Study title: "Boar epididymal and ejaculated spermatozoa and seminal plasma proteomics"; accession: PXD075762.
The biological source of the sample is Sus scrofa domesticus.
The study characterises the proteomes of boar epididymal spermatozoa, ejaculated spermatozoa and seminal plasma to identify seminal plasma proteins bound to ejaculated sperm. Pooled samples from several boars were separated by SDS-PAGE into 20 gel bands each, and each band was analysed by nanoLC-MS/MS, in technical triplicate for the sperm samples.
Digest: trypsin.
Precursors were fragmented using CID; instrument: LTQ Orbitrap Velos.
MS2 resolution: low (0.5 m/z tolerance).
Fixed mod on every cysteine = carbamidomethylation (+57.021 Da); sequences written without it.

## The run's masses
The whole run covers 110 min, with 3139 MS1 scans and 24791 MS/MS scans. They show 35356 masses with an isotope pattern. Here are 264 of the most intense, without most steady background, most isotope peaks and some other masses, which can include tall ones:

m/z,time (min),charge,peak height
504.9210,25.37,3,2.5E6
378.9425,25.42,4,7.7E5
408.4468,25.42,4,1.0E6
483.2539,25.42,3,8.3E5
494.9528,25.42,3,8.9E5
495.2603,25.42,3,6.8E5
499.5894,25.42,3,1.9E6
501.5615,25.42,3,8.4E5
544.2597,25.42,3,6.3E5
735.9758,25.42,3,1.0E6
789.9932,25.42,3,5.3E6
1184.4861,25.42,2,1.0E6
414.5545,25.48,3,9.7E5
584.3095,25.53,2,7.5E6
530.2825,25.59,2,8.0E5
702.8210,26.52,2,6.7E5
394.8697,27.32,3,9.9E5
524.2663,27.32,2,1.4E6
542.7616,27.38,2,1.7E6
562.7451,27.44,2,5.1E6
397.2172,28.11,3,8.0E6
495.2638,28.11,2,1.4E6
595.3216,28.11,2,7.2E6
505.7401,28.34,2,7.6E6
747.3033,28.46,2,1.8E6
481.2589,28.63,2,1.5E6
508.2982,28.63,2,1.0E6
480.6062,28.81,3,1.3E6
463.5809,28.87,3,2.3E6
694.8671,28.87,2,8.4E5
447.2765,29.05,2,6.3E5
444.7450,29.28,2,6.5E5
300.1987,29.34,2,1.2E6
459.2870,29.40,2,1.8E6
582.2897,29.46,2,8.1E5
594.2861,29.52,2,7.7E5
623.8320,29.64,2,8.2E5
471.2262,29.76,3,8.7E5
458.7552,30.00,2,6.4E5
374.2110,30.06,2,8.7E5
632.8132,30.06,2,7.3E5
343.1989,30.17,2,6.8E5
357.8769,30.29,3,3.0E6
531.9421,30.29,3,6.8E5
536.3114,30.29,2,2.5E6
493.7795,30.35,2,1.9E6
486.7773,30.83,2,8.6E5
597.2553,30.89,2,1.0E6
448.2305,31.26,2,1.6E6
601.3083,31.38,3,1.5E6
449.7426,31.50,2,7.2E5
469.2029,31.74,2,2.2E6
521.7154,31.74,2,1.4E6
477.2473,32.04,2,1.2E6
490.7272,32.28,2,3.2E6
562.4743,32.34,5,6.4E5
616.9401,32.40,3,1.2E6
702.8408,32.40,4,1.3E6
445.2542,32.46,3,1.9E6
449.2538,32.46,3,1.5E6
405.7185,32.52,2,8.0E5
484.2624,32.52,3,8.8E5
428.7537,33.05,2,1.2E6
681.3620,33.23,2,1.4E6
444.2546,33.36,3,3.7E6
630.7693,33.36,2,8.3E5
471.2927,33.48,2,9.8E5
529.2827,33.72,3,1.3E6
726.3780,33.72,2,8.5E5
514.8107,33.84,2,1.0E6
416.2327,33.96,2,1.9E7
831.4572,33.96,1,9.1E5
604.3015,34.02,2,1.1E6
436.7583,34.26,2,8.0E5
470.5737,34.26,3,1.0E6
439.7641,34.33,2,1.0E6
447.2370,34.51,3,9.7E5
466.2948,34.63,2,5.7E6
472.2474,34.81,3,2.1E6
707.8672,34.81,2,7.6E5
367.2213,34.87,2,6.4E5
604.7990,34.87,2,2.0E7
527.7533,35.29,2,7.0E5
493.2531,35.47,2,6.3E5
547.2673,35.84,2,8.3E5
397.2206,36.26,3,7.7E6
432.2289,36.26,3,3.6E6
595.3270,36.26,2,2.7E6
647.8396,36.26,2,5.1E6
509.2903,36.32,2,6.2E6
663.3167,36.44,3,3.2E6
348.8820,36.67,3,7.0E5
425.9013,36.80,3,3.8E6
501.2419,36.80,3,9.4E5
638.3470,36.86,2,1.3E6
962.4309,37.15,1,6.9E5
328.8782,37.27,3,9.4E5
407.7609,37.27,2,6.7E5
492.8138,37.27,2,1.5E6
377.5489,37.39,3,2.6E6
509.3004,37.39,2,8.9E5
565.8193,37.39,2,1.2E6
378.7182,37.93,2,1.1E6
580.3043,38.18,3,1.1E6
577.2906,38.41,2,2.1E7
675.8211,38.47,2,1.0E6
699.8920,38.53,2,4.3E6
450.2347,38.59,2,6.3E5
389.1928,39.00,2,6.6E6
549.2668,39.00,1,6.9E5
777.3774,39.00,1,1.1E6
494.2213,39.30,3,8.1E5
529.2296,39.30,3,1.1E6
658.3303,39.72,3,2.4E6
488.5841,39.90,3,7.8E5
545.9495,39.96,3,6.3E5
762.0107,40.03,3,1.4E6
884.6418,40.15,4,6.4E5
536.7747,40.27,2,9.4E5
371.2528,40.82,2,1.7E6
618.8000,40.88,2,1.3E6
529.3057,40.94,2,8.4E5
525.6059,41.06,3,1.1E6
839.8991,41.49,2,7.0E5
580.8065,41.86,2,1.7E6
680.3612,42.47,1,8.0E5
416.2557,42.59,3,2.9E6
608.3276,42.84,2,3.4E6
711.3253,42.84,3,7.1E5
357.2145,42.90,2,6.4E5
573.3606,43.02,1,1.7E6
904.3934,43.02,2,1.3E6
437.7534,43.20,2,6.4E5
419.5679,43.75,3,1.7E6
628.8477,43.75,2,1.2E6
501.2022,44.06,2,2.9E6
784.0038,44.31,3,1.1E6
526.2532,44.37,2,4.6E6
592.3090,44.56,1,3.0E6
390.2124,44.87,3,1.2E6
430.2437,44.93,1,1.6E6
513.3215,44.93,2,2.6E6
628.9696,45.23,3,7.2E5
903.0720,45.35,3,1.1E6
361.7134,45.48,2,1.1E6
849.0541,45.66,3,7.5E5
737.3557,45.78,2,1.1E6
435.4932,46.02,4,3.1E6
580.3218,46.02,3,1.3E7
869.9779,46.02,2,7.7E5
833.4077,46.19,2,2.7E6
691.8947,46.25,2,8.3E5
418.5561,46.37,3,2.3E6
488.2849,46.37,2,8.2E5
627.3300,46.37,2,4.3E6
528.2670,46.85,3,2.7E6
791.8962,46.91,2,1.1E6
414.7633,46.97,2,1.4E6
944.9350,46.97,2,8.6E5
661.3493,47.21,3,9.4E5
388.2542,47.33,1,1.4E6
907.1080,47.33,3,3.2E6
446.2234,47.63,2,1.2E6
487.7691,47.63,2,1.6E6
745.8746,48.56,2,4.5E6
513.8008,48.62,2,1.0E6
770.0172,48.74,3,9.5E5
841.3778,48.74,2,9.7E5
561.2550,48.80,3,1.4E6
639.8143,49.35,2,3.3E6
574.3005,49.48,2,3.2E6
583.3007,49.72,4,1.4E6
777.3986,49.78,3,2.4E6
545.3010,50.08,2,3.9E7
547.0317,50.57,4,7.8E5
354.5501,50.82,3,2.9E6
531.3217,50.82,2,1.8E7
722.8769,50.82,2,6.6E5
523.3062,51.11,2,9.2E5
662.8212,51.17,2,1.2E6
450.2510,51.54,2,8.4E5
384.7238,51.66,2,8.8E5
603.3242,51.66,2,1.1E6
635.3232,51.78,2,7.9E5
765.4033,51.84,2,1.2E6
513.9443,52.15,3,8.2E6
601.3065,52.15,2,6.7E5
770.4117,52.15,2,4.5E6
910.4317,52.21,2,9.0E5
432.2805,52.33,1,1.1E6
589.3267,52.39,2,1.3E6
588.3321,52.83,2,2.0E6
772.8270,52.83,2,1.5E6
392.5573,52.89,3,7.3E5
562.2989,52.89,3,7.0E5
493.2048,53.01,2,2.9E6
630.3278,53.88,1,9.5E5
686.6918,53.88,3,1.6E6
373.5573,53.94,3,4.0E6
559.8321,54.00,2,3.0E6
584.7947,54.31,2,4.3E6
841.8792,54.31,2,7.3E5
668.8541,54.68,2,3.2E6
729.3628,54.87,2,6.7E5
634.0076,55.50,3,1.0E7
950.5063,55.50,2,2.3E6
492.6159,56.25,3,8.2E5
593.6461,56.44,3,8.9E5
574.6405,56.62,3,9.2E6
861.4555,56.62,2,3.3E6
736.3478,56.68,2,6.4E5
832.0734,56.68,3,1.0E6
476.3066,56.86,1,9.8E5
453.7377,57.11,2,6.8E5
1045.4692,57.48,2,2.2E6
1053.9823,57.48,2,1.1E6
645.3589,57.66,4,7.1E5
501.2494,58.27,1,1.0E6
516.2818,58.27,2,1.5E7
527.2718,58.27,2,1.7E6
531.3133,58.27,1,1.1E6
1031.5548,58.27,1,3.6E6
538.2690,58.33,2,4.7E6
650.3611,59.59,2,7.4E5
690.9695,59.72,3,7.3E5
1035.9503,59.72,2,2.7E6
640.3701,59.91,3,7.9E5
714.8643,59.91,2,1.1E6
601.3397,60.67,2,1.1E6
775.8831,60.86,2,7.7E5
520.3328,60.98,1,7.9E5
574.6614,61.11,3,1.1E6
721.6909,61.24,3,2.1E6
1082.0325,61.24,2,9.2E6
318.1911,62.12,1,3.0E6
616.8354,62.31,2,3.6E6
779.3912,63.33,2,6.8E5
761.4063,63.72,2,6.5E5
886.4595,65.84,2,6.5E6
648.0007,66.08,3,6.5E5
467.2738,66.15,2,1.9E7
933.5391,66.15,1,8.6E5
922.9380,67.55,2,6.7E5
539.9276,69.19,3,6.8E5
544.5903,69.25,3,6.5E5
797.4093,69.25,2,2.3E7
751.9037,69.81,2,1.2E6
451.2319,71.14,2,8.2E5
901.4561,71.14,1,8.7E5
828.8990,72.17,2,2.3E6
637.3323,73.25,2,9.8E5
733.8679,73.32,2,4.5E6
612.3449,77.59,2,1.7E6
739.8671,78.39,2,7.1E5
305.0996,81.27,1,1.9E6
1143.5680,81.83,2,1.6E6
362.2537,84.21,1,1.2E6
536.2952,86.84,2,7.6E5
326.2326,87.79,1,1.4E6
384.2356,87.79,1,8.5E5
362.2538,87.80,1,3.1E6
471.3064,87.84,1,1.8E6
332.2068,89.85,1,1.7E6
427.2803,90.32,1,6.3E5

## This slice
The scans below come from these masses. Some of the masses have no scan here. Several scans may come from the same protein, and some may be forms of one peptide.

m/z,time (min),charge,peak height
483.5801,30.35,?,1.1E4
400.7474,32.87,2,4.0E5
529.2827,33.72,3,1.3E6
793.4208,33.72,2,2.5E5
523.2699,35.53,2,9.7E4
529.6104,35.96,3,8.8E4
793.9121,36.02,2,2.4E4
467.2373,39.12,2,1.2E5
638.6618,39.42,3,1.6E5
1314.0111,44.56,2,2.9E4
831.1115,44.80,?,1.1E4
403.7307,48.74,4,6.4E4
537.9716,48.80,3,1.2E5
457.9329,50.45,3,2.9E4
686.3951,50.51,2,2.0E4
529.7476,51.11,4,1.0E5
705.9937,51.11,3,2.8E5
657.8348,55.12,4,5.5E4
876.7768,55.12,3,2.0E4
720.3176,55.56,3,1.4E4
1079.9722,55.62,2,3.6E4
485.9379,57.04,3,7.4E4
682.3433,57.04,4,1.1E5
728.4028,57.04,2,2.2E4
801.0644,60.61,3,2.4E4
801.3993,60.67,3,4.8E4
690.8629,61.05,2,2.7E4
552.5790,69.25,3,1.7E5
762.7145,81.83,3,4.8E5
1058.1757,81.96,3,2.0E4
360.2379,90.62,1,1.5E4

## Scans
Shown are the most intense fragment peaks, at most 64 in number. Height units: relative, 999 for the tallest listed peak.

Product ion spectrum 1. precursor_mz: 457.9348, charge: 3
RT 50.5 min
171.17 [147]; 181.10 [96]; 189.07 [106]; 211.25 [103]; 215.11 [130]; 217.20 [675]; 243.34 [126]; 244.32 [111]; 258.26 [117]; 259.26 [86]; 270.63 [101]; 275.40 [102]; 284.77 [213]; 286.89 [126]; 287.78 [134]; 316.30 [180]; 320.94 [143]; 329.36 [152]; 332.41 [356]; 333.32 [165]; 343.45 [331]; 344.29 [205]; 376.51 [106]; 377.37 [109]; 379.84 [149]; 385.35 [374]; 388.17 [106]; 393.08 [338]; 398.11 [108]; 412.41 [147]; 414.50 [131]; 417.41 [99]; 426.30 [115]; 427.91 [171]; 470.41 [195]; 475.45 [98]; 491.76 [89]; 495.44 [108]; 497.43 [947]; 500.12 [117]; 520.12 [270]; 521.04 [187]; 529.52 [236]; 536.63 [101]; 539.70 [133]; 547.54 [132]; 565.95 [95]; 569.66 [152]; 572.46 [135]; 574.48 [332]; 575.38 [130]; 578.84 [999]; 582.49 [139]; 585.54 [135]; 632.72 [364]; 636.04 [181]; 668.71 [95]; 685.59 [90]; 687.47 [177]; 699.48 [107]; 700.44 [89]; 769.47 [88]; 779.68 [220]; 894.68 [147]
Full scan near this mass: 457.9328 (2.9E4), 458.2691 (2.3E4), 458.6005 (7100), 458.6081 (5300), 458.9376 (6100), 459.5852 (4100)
Matched peaks: y2 +QK (275.40); y3 +G (332.41); y5 +EI (574.48); y6 +L (687.47); y10 2+ (578.84); y11 2+ +D (636.04); b2 +TD (217.20); b3 +V (316.30); b5 +QK (572.46); b5 2+ (286.89); b6 +L (685.59); b6 2+ (343.45); y2-NH3 (258.26); b4-H2O (426.30); y5 isotope (575.38)
Candidate peptides: {"TDVQKLLEIGQK": 0.98}

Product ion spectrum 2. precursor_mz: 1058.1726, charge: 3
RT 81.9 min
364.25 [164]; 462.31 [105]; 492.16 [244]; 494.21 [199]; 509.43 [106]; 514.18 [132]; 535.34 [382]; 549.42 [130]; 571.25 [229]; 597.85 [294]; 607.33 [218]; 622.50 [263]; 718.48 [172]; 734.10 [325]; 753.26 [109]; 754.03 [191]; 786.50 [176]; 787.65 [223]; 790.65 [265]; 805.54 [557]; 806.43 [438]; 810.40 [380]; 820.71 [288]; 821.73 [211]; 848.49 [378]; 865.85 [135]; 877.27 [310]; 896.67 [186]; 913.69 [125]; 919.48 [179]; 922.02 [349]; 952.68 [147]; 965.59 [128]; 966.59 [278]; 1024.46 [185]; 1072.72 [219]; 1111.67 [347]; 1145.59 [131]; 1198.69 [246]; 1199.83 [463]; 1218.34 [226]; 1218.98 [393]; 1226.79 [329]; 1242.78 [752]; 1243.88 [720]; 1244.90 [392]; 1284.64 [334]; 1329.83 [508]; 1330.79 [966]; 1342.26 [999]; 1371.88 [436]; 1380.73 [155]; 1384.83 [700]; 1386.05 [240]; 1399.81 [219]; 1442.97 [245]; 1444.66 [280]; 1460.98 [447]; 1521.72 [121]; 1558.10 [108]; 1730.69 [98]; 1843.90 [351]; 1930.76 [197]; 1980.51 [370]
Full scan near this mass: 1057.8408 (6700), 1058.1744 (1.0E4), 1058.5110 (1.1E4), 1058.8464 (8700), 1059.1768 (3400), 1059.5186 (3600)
Matched peaks: y6 (718.48); y7 +S (805.54); y10 +NLL (1145.59); y11 +P (1242.78); y12 +S (1329.83); y13 +L (1442.97); b14 (1730.69); b14 2+ (865.85); b15 +L (1843.90); b22 2+ (1284.64); b15-H2O 2+ (913.69); y11 isotope (1243.88)
Candidate peptides: {"SHTEN(deam)ICQVECEELLSPNLLSIINCAK": 0.45, "SHTENICQ(deam)VECEELLSPNLLSIINCAK": 0.25}

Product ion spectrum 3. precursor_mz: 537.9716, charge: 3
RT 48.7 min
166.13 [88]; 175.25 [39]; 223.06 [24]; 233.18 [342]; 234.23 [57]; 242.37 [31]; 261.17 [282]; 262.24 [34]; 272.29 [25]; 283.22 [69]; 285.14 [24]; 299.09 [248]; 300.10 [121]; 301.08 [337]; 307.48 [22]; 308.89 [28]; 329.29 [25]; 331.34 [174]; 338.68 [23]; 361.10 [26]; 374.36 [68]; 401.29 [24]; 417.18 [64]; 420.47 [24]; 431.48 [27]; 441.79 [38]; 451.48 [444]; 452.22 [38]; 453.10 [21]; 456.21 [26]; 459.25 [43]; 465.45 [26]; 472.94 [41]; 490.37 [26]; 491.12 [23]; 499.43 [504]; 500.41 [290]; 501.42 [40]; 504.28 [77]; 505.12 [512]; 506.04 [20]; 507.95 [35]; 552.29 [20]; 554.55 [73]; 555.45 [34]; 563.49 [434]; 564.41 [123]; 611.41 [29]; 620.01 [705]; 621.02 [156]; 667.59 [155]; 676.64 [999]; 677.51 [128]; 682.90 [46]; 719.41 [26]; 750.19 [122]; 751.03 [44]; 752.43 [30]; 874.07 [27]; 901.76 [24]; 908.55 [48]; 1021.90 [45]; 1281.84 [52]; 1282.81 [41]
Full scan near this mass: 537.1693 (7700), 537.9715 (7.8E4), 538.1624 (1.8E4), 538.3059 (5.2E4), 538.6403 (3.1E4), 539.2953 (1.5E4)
Matched peaks: y1 +R (175.25); y2 +R (331.34); y2 2+ (166.13); y7 3+ (301.08); y8 2+ +P (499.43); y9 2+ +K (563.49); y10 2+ +I (620.01); y11 2+ +I (676.64); y12 2+ +F (750.19); b2 +LF (261.17); b3 +I (374.36); b11 (1281.84); b12 2+ +R (719.41); y11-H2O 2+ (667.59); a2 (233.18); b11 isotope (1282.81)
Candidate peptides: {"LFIIKPSGFYDRR": 0.99}

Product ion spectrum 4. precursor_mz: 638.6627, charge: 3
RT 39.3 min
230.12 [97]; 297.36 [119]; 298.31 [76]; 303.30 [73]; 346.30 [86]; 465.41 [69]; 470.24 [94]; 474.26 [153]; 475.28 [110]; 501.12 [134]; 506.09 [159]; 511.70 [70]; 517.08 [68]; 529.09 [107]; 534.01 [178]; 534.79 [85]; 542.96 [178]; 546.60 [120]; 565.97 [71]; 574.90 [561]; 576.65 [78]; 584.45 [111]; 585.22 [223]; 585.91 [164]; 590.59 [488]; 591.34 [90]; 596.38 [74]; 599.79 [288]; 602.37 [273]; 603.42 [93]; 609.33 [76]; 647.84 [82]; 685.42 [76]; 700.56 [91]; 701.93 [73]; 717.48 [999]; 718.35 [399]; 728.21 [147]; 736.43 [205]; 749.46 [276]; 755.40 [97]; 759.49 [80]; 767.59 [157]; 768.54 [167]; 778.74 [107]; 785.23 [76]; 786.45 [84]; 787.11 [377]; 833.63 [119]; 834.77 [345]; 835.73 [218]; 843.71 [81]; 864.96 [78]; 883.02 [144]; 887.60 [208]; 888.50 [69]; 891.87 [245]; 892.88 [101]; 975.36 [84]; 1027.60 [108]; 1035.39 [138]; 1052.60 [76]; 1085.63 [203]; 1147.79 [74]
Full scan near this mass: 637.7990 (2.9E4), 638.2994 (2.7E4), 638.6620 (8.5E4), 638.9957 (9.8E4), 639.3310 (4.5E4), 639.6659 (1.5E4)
Matched peaks: y3 +VNN (346.30); y4 +K (474.26); y5 +Q (602.37); y6 +N(deam) (717.48); y8 +GI (887.60); y10 +PY (1147.79); y14 2+ (786.45); y16 3+ +TI (596.38); b8 (767.59); b10 +PY (1027.60); b11 2+ +G (542.96); b12 2+ +I (599.79); b15 2+ +N(deam)QK (785.23); b16 2+ +V (834.77); b17 2+ +N (891.87); y5-H2O (584.45); b8-H2O (749.46); b11-H2O 2+ (534.01); b12-H2O 2+ (590.59); b3 or y2-NH3 (230.12); y5 isotope (603.42); y6 isotope (718.35); y8 isotope (888.50)
Candidate peptides: {"AGTITSHVPYGIN(deam)QKVNN": 0.80, "AGTITSHVPYGINQ(deam)KVNN": 0.10}

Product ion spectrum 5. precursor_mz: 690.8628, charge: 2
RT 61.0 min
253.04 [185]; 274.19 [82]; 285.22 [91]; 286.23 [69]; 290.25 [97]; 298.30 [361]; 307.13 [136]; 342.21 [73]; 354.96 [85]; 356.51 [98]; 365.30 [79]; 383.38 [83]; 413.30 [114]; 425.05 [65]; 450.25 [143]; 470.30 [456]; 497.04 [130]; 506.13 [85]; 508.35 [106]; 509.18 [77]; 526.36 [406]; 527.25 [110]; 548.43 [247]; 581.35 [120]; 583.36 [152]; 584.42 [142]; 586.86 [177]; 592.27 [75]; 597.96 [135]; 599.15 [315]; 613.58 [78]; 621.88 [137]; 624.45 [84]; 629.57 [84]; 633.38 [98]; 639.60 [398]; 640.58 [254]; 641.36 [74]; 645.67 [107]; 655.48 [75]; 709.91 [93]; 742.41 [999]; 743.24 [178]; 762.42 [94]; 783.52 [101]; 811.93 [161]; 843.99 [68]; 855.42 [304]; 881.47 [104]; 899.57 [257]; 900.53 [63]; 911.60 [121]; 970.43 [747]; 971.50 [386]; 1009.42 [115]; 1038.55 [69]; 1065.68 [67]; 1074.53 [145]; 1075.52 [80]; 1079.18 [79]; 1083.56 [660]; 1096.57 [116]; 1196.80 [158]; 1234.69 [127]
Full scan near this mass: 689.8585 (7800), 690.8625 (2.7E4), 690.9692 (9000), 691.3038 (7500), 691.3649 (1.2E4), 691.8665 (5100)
Matched peaks: y2 +CK (307.13); y3 +Y (470.30); y6 +GSQ (742.41); y7 +L (855.42); y8 +D (970.43); y9 +I (1083.56); y10 +I (1196.80); y10 2+ (599.15); y11 2+ +L (655.48); b3 +ALI (298.30); b5 +ID (526.36); b6 +L (639.60); b8 +GS (783.52); b9 +Q (911.60); b10 +Y (1074.53); b11 +C (1234.69); y2-NH3 (290.25); y4-NH3 (581.35); y9-H2O (1065.68); b5-H2O (508.35); a4 (383.38); b5 isotope (527.25); y6 isotope (743.24); y8 isotope (971.50); b10 isotope (1075.52)
Candidate peptides: {"ALIIDLGSQYCK": 0.99}

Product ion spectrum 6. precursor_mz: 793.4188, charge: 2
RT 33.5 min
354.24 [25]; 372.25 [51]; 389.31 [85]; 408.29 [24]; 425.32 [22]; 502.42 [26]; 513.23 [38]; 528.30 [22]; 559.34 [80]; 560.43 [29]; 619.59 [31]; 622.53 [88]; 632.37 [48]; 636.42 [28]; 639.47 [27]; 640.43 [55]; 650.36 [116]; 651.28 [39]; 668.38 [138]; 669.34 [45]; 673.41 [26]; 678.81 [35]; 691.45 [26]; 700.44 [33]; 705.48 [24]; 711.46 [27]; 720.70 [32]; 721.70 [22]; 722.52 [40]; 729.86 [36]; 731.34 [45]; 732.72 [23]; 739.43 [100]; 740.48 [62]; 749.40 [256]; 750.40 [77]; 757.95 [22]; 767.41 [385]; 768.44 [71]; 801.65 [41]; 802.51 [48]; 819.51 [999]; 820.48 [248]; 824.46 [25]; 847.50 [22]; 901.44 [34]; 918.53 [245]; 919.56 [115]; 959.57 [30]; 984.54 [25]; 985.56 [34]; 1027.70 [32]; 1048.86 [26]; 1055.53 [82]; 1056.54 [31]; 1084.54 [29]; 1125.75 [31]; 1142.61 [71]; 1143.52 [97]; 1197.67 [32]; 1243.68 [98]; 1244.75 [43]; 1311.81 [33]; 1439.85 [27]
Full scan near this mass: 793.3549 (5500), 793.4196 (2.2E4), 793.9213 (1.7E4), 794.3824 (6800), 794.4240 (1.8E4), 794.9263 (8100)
Matched peaks: y3 +NQK (389.31); y4 +I (502.42); y5 +G (559.34); y6 +Y (722.52); y7 +P (819.51); y8 +V (918.53); y9 +H (1055.53); y9 2+ (528.30); y10 +S (1142.61); y11 +T (1243.68); y11 2+ (622.53); y14 2+ +GTI (757.95); b7 (668.38); b8 +V (767.41); b11 +PYG (1084.54); b12 +I (1197.67); b13 +N (1311.81); y3-NH3 (372.25); y6-NH3 (705.48); y7-NH3 (802.51); y8-NH3 (901.44); b6-H2O (513.23); b7-H2O (650.36); b8-H2O (749.40); a8 (739.43); y5 isotope (560.43); b7-H2O isotope (651.28); b7 isotope (669.34); b8-H2O isotope (750.40); b8 isotope (768.44); y7 isotope (820.48); y8 isotope (919.56); y11 isotope (1244.75)
Candidate peptides: {"AGTITSHVPYGINQK": 0.99}

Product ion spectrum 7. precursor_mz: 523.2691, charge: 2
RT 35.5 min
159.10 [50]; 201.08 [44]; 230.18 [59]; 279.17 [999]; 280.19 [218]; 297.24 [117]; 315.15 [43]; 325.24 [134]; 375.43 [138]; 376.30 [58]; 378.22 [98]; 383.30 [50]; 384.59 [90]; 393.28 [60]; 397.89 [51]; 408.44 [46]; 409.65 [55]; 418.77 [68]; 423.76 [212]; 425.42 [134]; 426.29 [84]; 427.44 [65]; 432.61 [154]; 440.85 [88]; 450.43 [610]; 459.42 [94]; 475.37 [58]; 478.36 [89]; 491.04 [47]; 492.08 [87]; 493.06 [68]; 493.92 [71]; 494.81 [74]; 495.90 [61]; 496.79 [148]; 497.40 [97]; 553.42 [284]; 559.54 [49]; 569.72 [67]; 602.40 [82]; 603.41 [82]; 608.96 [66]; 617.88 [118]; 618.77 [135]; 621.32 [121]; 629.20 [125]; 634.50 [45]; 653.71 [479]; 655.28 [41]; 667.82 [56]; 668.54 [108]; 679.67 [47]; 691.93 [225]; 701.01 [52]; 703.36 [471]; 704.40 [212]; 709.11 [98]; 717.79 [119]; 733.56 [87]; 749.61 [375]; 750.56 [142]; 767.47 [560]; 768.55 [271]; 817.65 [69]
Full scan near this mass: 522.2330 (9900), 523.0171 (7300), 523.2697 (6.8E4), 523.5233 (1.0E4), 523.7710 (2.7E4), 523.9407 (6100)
Against scan 6, this peptide measures about 540.30 Da lighter. The peaks in common include that scan's b7 and b8. Shifted by that mass: that scan's y7 to 279.17 (y2 here), y8 to 378.22 (y3 here), y10 to 602.40 (y5 here), y11 to 703.36 (y6 here).
Matched peaks: y2 +PY (279.17); y3 +V (378.22); y5 +SH (602.40); y6 +T (703.36); y8 2+ +TI (459.42); b3 +AGT (230.18); b7 (668.54); b8 +V (767.47); y8-H2O 2+ (450.43); b4-H2O (325.24); a4 (315.15); y6 isotope (704.40); b8 isotope (768.55)
Candidate peptides: {"AGTITSHVPY": 0.99}

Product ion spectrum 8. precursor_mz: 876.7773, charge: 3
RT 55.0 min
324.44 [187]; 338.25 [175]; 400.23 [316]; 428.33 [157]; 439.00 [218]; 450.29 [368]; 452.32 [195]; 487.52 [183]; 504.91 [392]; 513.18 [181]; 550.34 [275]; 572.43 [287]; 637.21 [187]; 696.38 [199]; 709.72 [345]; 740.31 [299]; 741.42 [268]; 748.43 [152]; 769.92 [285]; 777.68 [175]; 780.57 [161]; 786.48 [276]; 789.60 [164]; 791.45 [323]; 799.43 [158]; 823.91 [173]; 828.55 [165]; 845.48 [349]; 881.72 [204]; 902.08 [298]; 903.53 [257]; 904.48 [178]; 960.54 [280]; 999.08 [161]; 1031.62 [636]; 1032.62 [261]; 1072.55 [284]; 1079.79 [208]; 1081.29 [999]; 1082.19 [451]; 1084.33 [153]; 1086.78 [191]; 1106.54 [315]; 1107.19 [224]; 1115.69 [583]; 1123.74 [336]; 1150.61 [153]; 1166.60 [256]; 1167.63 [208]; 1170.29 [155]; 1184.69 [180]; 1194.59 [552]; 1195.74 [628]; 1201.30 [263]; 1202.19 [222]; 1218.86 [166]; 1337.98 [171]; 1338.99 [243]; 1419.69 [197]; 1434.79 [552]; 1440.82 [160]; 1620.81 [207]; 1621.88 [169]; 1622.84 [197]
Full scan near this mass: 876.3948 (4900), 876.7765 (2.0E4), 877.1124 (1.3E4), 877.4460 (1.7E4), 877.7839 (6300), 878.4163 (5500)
Matched peaks: y6 (696.38); y9 2+ +KAL (504.91); y10 +D (1123.74); y12 +TI (1337.98); y13 +P (1434.79); y14 2+ +Y (799.43); y18 2+ (1086.78); y21 2+ +GDG (1201.30); b4 (400.23); b7 +GPW (740.31); b8 +Y (903.53); b8 2+ (452.32); b9 +Q (1031.62); b10 +Y (1194.59); b14 (1620.81); b19 2+ (1081.29); y4-H2O (450.29); a10 (1166.60); b8 isotope (904.48); b9 isotope (1032.62); b14 isotope (1621.88)
Candidate peptides: {"ARGDGPWYQYPTIDKALIDHSPK": 0.99}

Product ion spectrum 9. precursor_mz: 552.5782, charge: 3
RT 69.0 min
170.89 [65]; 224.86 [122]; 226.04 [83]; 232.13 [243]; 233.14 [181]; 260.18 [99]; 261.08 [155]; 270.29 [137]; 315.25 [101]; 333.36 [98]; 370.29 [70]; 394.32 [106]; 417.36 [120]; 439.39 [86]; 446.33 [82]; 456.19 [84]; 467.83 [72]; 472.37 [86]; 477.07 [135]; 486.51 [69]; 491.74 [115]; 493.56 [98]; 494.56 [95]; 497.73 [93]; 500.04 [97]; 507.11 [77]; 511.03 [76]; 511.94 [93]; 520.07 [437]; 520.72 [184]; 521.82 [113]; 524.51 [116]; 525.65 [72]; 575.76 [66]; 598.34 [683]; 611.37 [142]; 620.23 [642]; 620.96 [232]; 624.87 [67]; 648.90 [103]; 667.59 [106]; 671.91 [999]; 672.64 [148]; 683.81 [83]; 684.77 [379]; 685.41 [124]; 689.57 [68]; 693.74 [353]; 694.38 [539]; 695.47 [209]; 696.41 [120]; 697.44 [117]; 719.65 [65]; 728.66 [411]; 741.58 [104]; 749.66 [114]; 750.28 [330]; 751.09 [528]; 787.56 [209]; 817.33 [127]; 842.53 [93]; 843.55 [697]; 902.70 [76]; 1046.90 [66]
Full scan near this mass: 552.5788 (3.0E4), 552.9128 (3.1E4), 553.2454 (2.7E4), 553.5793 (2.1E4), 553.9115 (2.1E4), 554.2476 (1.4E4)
Matched peaks: none
Candidate peptides: no peptide assigned

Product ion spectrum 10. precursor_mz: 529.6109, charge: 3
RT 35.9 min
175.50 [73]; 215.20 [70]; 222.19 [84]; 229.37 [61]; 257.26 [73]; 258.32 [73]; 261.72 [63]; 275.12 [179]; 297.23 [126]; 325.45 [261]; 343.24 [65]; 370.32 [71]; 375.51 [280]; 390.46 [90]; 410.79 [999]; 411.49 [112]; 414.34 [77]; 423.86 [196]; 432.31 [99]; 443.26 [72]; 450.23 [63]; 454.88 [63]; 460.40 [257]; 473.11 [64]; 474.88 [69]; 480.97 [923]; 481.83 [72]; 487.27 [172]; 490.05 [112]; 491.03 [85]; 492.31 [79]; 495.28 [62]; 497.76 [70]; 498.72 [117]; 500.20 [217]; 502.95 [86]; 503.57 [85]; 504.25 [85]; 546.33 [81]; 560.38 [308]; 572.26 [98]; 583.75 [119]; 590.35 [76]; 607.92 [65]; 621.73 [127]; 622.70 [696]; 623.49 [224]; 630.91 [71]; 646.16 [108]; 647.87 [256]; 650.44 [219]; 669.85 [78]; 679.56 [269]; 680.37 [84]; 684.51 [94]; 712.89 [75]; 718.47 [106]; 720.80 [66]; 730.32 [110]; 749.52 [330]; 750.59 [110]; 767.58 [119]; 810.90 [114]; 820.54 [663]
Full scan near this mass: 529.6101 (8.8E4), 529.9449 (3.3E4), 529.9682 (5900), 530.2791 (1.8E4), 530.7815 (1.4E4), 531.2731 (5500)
Compared with scan 7, the neutral mass is about 541.29 Da heavier. Recurring here: that scan's b8. Moved by the same mass, divided by the ion's charge: scan 7's y2 to 820.54 (y7 here), y8 2+ to 730.32 (y13 2+ here).
Matched peaks: y2 +QK (275.12); y3 +N(deam) (390.46); y5 +GI (560.38); y7 +PY (820.54); y7 2+ (410.79); y8 2+ +V (460.40); y10 2+ +SH (572.26); y11 2+ +T (622.70); y12 2+ +I (679.56); y13 2+ +T (730.32); y13 3+ (487.27); b4 (343.24); b8 (767.58); y2-H2O (257.26); b7-H2O (650.44); b8-H2O 2+ (375.51); b9-H2O 2+ (423.86); b8-H2O or y14-H2O 2+ (749.52)
Candidate peptides: {"AGTITSHVPYGIN(deam)QK": 0.95}

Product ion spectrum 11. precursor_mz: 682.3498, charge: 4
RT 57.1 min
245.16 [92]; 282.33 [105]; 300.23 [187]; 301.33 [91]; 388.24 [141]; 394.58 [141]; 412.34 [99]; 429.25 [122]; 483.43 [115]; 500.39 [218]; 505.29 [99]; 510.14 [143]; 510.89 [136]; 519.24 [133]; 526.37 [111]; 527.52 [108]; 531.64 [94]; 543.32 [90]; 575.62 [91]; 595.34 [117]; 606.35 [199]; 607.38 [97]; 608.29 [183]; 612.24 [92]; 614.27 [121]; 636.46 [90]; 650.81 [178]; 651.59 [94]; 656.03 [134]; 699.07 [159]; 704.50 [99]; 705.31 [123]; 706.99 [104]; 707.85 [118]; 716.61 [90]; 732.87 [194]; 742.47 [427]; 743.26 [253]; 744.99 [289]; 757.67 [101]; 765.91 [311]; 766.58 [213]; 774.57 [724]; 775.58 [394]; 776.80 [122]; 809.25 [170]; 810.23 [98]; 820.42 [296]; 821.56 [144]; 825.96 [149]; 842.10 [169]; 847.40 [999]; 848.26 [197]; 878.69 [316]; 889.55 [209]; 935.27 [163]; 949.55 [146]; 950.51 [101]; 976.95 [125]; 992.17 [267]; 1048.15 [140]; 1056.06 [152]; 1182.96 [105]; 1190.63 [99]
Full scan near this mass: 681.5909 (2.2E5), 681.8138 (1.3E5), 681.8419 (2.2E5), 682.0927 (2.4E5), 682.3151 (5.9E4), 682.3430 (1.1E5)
Matched peaks: none
Candidate peptides: no peptide assigned

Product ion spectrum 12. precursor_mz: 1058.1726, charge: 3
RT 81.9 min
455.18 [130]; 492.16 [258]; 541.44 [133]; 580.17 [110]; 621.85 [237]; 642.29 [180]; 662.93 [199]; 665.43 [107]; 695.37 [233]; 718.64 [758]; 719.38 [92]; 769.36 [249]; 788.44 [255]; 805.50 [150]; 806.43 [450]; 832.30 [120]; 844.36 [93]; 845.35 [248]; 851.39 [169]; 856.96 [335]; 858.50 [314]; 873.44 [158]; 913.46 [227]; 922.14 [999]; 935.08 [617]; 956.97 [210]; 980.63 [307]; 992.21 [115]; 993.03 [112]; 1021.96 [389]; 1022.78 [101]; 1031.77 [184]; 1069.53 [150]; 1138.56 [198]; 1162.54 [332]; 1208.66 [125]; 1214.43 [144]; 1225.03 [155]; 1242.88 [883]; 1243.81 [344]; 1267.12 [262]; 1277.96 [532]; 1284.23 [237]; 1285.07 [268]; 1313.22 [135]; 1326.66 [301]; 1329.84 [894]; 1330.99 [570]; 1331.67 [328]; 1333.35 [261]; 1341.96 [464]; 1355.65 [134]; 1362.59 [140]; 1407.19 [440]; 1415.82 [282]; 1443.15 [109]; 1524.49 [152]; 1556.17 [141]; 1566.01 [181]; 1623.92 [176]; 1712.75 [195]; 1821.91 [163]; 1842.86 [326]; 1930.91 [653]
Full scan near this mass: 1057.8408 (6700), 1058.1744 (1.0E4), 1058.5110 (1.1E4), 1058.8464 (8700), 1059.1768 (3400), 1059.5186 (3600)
Matched peaks: y4 (492.16); y6 +II (718.64); y7 +S (805.50); y9 +LL (1031.77); y11 +PN (1242.88); y11 2+ (621.85); y12 +S (1329.84); y13 +L (1443.15); y14 +L (1556.17); b4 (455.18); b9 (1069.53); b15 (1842.86); b15 2+ (922.14); b22 2+ (1284.23); y7-NH3 (788.44); b6-NH3 or y12 2+ (665.43); y11 isotope (1243.81); y12 isotope (1330.99)
Candidate peptides: {"SHTENICQVECEELLSPNLLSIINCAK picked at isotope +1": 0.80, "SHTEN(deam)ICQVECEELLSPNLLSIINCAK": 0.05}

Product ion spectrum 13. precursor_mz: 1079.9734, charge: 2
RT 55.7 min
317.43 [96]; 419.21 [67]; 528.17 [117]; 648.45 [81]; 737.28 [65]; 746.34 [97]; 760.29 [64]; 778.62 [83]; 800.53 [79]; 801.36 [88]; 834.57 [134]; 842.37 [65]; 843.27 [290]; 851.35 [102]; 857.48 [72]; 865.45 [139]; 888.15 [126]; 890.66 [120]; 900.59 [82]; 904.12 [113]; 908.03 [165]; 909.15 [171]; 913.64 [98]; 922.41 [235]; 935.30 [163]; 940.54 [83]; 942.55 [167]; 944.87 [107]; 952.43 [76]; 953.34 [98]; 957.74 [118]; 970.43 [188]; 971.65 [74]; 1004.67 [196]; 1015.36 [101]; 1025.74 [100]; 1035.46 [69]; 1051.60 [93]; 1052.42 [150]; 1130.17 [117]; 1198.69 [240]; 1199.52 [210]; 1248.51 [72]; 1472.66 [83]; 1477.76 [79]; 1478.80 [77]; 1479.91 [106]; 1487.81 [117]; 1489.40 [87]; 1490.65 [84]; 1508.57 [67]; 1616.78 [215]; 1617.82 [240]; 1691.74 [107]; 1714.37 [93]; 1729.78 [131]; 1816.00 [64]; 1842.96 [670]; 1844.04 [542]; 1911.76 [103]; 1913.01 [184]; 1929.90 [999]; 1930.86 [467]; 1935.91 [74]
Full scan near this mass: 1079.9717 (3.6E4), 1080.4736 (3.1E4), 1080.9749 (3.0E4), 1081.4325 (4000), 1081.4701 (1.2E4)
Matched peaks: y3 +SPN (317.43); y7 (801.36); y12 (1477.76); b7 (842.37); b8 +Q (970.43); b10 +VE (1198.69); b12 +CE (1487.81); b13 +E (1616.78); b14 +L (1729.78); b14 2+ (865.45); b15 +L (1842.96); b16 +S (1929.90); y15-H2O (1816.00); b8-H2O (952.43); b8-NH3 (953.34); b9-H2O (1051.60); b9-NH3 (1052.42); b16-NH3 (1913.01); a8 (942.55); b10 isotope (1199.52); y12 isotope (1478.80); b13 isotope (1617.82); b15 isotope (1844.04); b16 isotope (1930.86)
Candidate peptides: {"SHTENICQVECEELLSPN": 0.99}

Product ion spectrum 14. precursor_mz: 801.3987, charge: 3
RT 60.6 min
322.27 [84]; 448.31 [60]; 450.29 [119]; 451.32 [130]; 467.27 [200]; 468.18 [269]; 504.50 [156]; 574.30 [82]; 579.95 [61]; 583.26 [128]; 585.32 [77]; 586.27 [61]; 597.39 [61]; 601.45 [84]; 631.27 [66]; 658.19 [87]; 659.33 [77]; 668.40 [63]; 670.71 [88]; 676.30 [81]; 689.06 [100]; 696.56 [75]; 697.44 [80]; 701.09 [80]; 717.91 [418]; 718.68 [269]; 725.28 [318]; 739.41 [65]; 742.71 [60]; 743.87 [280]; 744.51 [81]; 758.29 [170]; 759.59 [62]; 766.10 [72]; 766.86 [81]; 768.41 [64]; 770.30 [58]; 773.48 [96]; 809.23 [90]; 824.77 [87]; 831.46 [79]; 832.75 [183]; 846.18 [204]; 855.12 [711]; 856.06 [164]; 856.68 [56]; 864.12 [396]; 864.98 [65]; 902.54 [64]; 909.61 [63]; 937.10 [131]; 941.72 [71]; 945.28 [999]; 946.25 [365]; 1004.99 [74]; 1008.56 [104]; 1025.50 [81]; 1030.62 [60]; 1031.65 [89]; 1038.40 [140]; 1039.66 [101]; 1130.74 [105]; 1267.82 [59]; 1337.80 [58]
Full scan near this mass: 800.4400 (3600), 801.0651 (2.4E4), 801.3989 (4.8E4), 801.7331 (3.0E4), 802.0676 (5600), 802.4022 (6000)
Matched peaks: y4 (468.18); y5 +D (583.26); y7 +LI (809.23); y9 +KA (1008.56); y12 +TID (1337.80); y13 2+ +P (717.91); y16 2+ +YQY (945.28); y17 2+ +W (1038.40); y19 3+ +GP (743.87); b6 (676.30); b12 2+ (697.44); y4-H2O (450.29); b6-H2O (658.19); b10-H2O 2+ (574.30)
Candidate peptides: {"GDGPWYQYPTIDKALIDHSPK picked at isotope +1": 0.90, "GDGPWYQ(deam)YPTIDKALIDHSPK": 0.10}

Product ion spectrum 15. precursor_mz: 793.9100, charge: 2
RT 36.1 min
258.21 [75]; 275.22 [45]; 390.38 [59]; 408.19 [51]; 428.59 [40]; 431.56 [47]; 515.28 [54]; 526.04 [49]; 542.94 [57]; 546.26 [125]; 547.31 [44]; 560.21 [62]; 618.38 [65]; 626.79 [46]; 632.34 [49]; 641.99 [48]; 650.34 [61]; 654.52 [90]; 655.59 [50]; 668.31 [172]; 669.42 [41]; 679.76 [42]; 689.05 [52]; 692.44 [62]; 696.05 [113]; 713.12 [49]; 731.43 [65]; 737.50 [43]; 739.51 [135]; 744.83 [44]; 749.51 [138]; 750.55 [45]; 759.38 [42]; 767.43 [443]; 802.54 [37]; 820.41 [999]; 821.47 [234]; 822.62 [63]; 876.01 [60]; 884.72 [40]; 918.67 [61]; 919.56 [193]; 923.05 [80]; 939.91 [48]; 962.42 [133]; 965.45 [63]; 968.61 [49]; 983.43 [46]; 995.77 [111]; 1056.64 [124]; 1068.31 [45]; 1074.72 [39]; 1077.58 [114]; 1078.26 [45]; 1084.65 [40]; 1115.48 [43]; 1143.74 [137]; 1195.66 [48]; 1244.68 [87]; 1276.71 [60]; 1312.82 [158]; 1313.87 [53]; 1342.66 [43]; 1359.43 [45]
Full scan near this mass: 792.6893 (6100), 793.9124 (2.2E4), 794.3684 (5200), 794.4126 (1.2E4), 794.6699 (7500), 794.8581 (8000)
The same neutral mass as scan 10, at another charge and at about the same time. Recurring here: that scan's b8, y2, y3, y5 and y7.
Matched peaks: y2 +QK (275.22); y3 +N(deam) (390.38); y5 +GI (560.21); y7 +PY (820.41); y8 +V (919.56); y9 +H (1056.64); y10 +S (1143.74); y11 +T (1244.68); b7 (668.31); b8 +V (767.43); b11 +PYG (1084.65); b13 +IN(deam) (1312.82); y2-NH3 (258.21); b7-H2O (650.34); a8 (739.51); b8-H2O or y14-H2O 2+ (749.51); b7 isotope (669.42); y7 isotope (821.47); b13 isotope (1313.87)
Candidate peptides: {"AGTITSHVPYGIN(deam)QK": 0.98}

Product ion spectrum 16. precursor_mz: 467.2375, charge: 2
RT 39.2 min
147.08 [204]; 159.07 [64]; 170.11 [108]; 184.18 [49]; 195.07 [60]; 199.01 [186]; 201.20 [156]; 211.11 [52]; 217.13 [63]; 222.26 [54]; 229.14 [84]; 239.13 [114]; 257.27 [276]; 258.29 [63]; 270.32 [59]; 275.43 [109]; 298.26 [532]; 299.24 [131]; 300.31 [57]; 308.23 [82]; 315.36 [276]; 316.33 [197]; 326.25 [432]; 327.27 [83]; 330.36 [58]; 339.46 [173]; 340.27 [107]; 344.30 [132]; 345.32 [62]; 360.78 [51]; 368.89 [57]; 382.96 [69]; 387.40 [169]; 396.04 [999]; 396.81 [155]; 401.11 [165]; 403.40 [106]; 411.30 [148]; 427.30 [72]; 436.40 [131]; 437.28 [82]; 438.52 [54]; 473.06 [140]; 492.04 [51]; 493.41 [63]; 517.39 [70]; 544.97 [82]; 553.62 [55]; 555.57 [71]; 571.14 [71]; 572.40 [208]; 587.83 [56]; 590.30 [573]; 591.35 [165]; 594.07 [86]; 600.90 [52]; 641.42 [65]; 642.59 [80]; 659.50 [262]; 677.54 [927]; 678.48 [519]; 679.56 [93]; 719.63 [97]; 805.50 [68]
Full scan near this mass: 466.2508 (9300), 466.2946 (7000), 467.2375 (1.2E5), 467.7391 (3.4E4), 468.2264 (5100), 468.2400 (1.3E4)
Matched peaks: y1 +K (147.08); y3 +W(diox)Q (493.41); b2 +LP (211.11); b5 +ETW(diox) (659.50); b5-H2O (641.42)
Candidate peptides: {"LPETW(diox)QK": 0.40}

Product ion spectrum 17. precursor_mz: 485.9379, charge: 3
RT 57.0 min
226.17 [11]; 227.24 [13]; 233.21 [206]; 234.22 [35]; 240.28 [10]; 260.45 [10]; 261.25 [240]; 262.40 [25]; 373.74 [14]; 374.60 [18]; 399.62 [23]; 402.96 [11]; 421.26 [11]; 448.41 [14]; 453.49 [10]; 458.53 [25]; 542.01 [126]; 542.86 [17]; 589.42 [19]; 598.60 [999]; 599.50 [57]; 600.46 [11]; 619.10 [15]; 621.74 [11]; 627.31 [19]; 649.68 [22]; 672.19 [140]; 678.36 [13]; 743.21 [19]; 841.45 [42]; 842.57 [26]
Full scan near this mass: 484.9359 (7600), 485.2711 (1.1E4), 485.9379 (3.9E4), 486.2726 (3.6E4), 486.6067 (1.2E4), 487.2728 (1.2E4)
Relative to scan 3, this peptide measures about 156.10 Da lighter. Recurring here: that scan's b2. Shifted by that mass, divided by the ion's charge: that scan's y10 2+ to 542.01 (y9 2+ here), y11 2+ to 598.60 (y10 2+ here), y12 2+ to 672.19 (y11 2+ here).
Matched peaks: y7 (841.45); y9 2+ +IK (542.01); y10 2+ +I (598.60); y10 3+ (399.62); y11 2+ +F (672.19); b2 +LF (261.25); a2 (233.21); y7 isotope (842.57)
Candidate peptides: {"LFIIKPSGFYDR": 0.99}

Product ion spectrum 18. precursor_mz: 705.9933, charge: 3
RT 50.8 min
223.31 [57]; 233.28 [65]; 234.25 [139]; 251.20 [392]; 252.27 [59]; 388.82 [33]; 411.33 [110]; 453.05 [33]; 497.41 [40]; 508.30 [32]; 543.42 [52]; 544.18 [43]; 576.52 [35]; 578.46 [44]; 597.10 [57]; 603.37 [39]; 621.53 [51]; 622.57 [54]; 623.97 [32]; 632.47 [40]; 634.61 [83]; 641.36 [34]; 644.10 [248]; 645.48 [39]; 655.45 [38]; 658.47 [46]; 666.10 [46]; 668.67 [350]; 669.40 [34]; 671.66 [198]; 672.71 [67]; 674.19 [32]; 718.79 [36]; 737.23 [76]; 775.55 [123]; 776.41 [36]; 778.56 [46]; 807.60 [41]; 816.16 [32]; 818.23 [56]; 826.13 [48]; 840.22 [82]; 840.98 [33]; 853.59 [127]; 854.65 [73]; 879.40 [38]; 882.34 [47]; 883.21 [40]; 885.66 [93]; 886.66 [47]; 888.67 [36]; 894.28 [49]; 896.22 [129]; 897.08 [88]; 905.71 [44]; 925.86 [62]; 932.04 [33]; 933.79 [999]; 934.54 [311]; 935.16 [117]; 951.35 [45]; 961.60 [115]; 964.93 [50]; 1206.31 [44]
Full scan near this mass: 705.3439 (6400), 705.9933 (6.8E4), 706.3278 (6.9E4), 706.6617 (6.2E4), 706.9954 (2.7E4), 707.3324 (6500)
Matched peaks: y5 (543.42); y8 +WMT (961.60); y14 2+ (818.23); y15 2+ +A (853.59); y16 2+ +C (933.79); y17 3+ +H (668.67); b2 +LH (251.20); b3 +C (411.33); b8 (905.71); b10 2+ +SY (578.46); b11 2+ +W (671.66); b14 2+ +MTG (816.16); b15 2+ +C (896.22); b2-H2O (233.28); b2-NH3 (234.25); b8-NH3 (888.67); a2 (223.31); y7 or b7-NH3 (775.55)
Candidate peptides: {"LHCAGRPLSYWMTGCHLG": 0.99}

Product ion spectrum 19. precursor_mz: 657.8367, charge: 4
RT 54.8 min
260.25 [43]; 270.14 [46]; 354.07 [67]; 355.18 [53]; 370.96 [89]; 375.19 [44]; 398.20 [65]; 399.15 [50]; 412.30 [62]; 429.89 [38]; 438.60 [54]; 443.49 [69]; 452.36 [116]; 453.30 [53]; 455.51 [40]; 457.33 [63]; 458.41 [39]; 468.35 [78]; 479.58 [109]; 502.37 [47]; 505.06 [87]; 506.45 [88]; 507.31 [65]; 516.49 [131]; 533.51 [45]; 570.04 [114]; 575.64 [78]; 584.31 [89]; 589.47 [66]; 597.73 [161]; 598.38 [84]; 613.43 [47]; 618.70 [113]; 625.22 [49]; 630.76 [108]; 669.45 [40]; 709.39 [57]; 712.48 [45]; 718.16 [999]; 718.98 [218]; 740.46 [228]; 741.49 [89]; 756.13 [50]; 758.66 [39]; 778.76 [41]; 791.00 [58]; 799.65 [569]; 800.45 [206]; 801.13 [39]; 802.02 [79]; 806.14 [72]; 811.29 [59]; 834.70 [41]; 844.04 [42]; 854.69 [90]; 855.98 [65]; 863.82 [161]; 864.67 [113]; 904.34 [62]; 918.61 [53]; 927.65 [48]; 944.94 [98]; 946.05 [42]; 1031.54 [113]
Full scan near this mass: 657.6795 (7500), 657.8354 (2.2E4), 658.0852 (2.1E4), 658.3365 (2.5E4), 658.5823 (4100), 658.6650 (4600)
The same neutral mass as scan 8, in a different charge state and at about the same time. Shared peaks include that scan's b7, b8 2+, b9, y9 2+ and y14 2+.
Matched peaks: y4 (468.35); y9 2+ (505.06); y11 2+ +ID (618.70); y12 2+ +T (669.45); y13 2+ +P (718.16); y14 2+ +Y (799.65); y15 2+ +Q (863.82); y16 2+ +Y (944.94); b5 (457.33); b7 +PW (740.46); b7 2+ (370.96); b8 2+ +Y (452.36); b9 +Q (1031.54); b9 2+ (516.49); b10 2+ +Y (597.73); y15-H2O 2+ (854.69); b7 isotope (741.49)
Candidate peptides: {"ARGDGPWYQYPTIDKALIDHSPK": 0.99}

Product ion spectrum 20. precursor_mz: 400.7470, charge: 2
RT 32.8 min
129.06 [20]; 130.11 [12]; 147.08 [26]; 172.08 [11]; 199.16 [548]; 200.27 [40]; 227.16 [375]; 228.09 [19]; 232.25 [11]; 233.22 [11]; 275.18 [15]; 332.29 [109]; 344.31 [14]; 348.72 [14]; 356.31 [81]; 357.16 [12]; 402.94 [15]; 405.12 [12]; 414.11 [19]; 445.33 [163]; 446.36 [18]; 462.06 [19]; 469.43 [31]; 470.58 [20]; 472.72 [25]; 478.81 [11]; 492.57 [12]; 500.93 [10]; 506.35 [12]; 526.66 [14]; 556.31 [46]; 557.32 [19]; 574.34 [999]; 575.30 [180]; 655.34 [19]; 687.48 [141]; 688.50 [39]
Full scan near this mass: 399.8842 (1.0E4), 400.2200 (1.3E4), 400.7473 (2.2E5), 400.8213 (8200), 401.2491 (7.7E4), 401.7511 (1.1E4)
Against scan 1, the neutral mass is about 571.30 Da lighter. Recurring here: that scan's y3, y5 and y6.
Matched peaks: y1 +K (147.08); y3 +GQ (332.29); y4 +I (445.33); y5 +E (574.34); y6 +L (687.48); b2 +LL (227.16); b3 +E (356.31); b4 +I (469.43); y1-H2O (129.06); y5-H2O (556.31); a2 (199.16); b3 isotope (357.16); y4 isotope (446.36); y5 isotope (575.30); y6 isotope (688.50)
Candidate peptides: {"LLEIGQK": 0.99}

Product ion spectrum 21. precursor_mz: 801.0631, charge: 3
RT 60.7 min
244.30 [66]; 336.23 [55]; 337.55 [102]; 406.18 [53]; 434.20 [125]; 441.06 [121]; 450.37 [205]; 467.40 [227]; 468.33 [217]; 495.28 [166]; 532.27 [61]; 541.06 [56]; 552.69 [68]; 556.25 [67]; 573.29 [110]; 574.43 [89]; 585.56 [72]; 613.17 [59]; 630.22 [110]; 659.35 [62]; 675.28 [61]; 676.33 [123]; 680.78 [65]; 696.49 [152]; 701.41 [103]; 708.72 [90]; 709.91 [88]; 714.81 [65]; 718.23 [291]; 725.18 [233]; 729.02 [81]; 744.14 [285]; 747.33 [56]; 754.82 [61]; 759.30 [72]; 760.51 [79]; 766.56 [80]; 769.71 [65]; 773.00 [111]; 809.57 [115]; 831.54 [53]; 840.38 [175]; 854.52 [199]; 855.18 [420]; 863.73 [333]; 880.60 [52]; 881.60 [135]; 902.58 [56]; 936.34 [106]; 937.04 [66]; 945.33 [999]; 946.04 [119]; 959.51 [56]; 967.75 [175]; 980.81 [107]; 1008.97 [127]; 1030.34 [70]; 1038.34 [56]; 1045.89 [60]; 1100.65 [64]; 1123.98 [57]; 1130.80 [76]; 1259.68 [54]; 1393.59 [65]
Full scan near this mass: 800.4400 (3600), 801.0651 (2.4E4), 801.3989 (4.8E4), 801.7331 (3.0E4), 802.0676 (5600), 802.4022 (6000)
Relative to scan 8, this peptide measures about 227.14 Da lighter. The peaks in common include scan 8's y6. Moved by the same mass, divided by the ion's charge: that scan's b8 to 676.33 (b6 here), b14 to 1393.59 (b12 here), b19 2+ to 967.75 (b17 2+ here).
Matched peaks: y2 +PK (244.30); y4 +HS (468.33); y6 +ID (696.49); y7 +L (809.57); y8 +A (880.60); y13 2+ (718.23); y15 2+ +QY (863.73); y16 2+ +Y (945.33); y17 2+ +W (1038.34); y18 3+ +P (725.18); y19 3+ +G (744.14); b6 (676.33); b12 (1393.59); b17 2+ (967.75); y4-H2O (450.37); y15-H2O 2+ (854.52); y16-H2O 2+ (936.34); b5-H2O (495.28)
Candidate peptides: {"GDGPWYQYPTIDKALIDHSPK": 0.99}

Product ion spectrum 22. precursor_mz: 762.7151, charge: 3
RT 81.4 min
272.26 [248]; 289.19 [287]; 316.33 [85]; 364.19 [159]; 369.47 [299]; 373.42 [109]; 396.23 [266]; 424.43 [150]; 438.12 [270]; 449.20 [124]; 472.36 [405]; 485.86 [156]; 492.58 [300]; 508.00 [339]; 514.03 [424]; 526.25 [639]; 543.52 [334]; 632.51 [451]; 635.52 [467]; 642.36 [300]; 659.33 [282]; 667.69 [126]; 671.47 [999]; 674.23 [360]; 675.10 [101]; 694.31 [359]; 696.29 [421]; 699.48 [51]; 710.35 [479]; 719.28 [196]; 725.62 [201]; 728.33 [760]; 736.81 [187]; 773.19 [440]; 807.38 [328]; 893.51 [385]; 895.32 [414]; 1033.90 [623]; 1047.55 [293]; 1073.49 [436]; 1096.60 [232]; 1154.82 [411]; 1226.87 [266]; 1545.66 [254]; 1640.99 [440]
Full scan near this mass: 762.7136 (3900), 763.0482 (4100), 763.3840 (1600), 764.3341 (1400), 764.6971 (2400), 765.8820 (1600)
Matched peaks: none
Candidate peptides: unidentified

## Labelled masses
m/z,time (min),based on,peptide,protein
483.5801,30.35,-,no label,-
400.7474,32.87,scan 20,LLEIGQK,LUZP2
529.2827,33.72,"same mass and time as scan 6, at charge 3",AGTITSHVPYGINQK,Cytosolic 5'-nucleotidase 1B (A0A4X1U7R5)
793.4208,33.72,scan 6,AGTITSHVPYGINQK,Cytosolic 5'-nucleotidase 1B (A0A4X1U7R5)
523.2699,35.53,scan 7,AGTITSHVPY,Cytosolic 5'-nucleotidase 1B (A0A4X1U7R5)
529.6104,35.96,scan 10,AGTITSHVPYGIN(deam)QK,Cytosolic 5'-nucleotidase 1B (A0A4X1U7R5)
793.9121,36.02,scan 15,AGTITSHVPYGIN(deam)QK,Cytosolic 5'-nucleotidase 1B (A0A4X1U7R5)
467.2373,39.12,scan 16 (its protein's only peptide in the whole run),LPETW(diox)QK (only a guess),"C-type lectin domain-containing protein (A0A4X1UYI1), if the peptide is right (rests on one peptide)"
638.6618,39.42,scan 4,AGTITSHVPYGIN(deam)QKVNN (site uncertain),Cytosolic 5'-nucleotidase 1B (A0A4X1U7R5)
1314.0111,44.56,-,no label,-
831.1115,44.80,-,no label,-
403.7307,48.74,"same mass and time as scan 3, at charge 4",LFIIKPSGFYDRR,NDUFB5
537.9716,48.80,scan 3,LFIIKPSGFYDRR,NDUFB5
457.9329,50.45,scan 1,TDVQKLLEIGQK,LUZP2
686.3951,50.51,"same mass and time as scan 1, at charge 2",TDVQKLLEIGQK,LUZP2
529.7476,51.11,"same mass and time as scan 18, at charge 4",LHCAGRPLSYWMTGCHLG,LYZL6
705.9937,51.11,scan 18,LHCAGRPLSYWMTGCHLG,LYZL6
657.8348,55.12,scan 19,ARGDGPWYQYPTIDKALIDHSPK,NDUFB5
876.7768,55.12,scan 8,ARGDGPWYQYPTIDKALIDHSPK,NDUFB5
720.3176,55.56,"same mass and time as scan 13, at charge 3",SHTENICQVECEELLSPN,LYZL6
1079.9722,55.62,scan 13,SHTENICQVECEELLSPN,LYZL6
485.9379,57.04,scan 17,LFIIKPSGFYDR,NDUFB5
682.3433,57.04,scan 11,no label,-
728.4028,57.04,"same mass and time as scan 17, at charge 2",LFIIKPSGFYDR,NDUFB5
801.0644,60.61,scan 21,GDGPWYQYPTIDKALIDHSPK,NDUFB5
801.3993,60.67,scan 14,GDGPWYQYPTIDKALIDHSPK picked at isotope +1,NDUFB5
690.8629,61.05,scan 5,ALIIDLGSQYCK,Actin like 7B (A0A8D1MNQ7)
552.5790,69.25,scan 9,no label,-
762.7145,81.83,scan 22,no label,-
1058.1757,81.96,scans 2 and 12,SHTENICQVECEELLSPNLLSIINCAK picked at isotope +1 (uncertain),LYZL6
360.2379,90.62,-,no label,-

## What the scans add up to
- Scans 1 and 20: 2 peptides of Leucine zipper protein 2 (LUZP2, A0A8D0WZU1). These scans cover residues 71-82 of its 344 residues.
- Scans 3, 8, 14, 17, 19 and 21: 4 peptides of NADH dehydrogenase [ubiquinone] 1 beta subcomplex subunit 5, mitochondrial (NDUFB5, A0A8D0U647). These scans cover residues 54-66 and 162-184 of its 189 residues.
- Scans 4, 6, 7, 10 and 15: 3 peptides of Cytosolic 5'-nucleotidase 1B (LOC100516797, A0A4X1U7R5). These scans cover residues 614-631 of its 631 residues.
- Scans 12, 13 and 18: 3 peptides of Lysozyme like 6 (LYZL6, A0A8D0MBH6). These scans cover residues 88-114 and 131-148 of its 148 residues. Scan 2 may belong here too.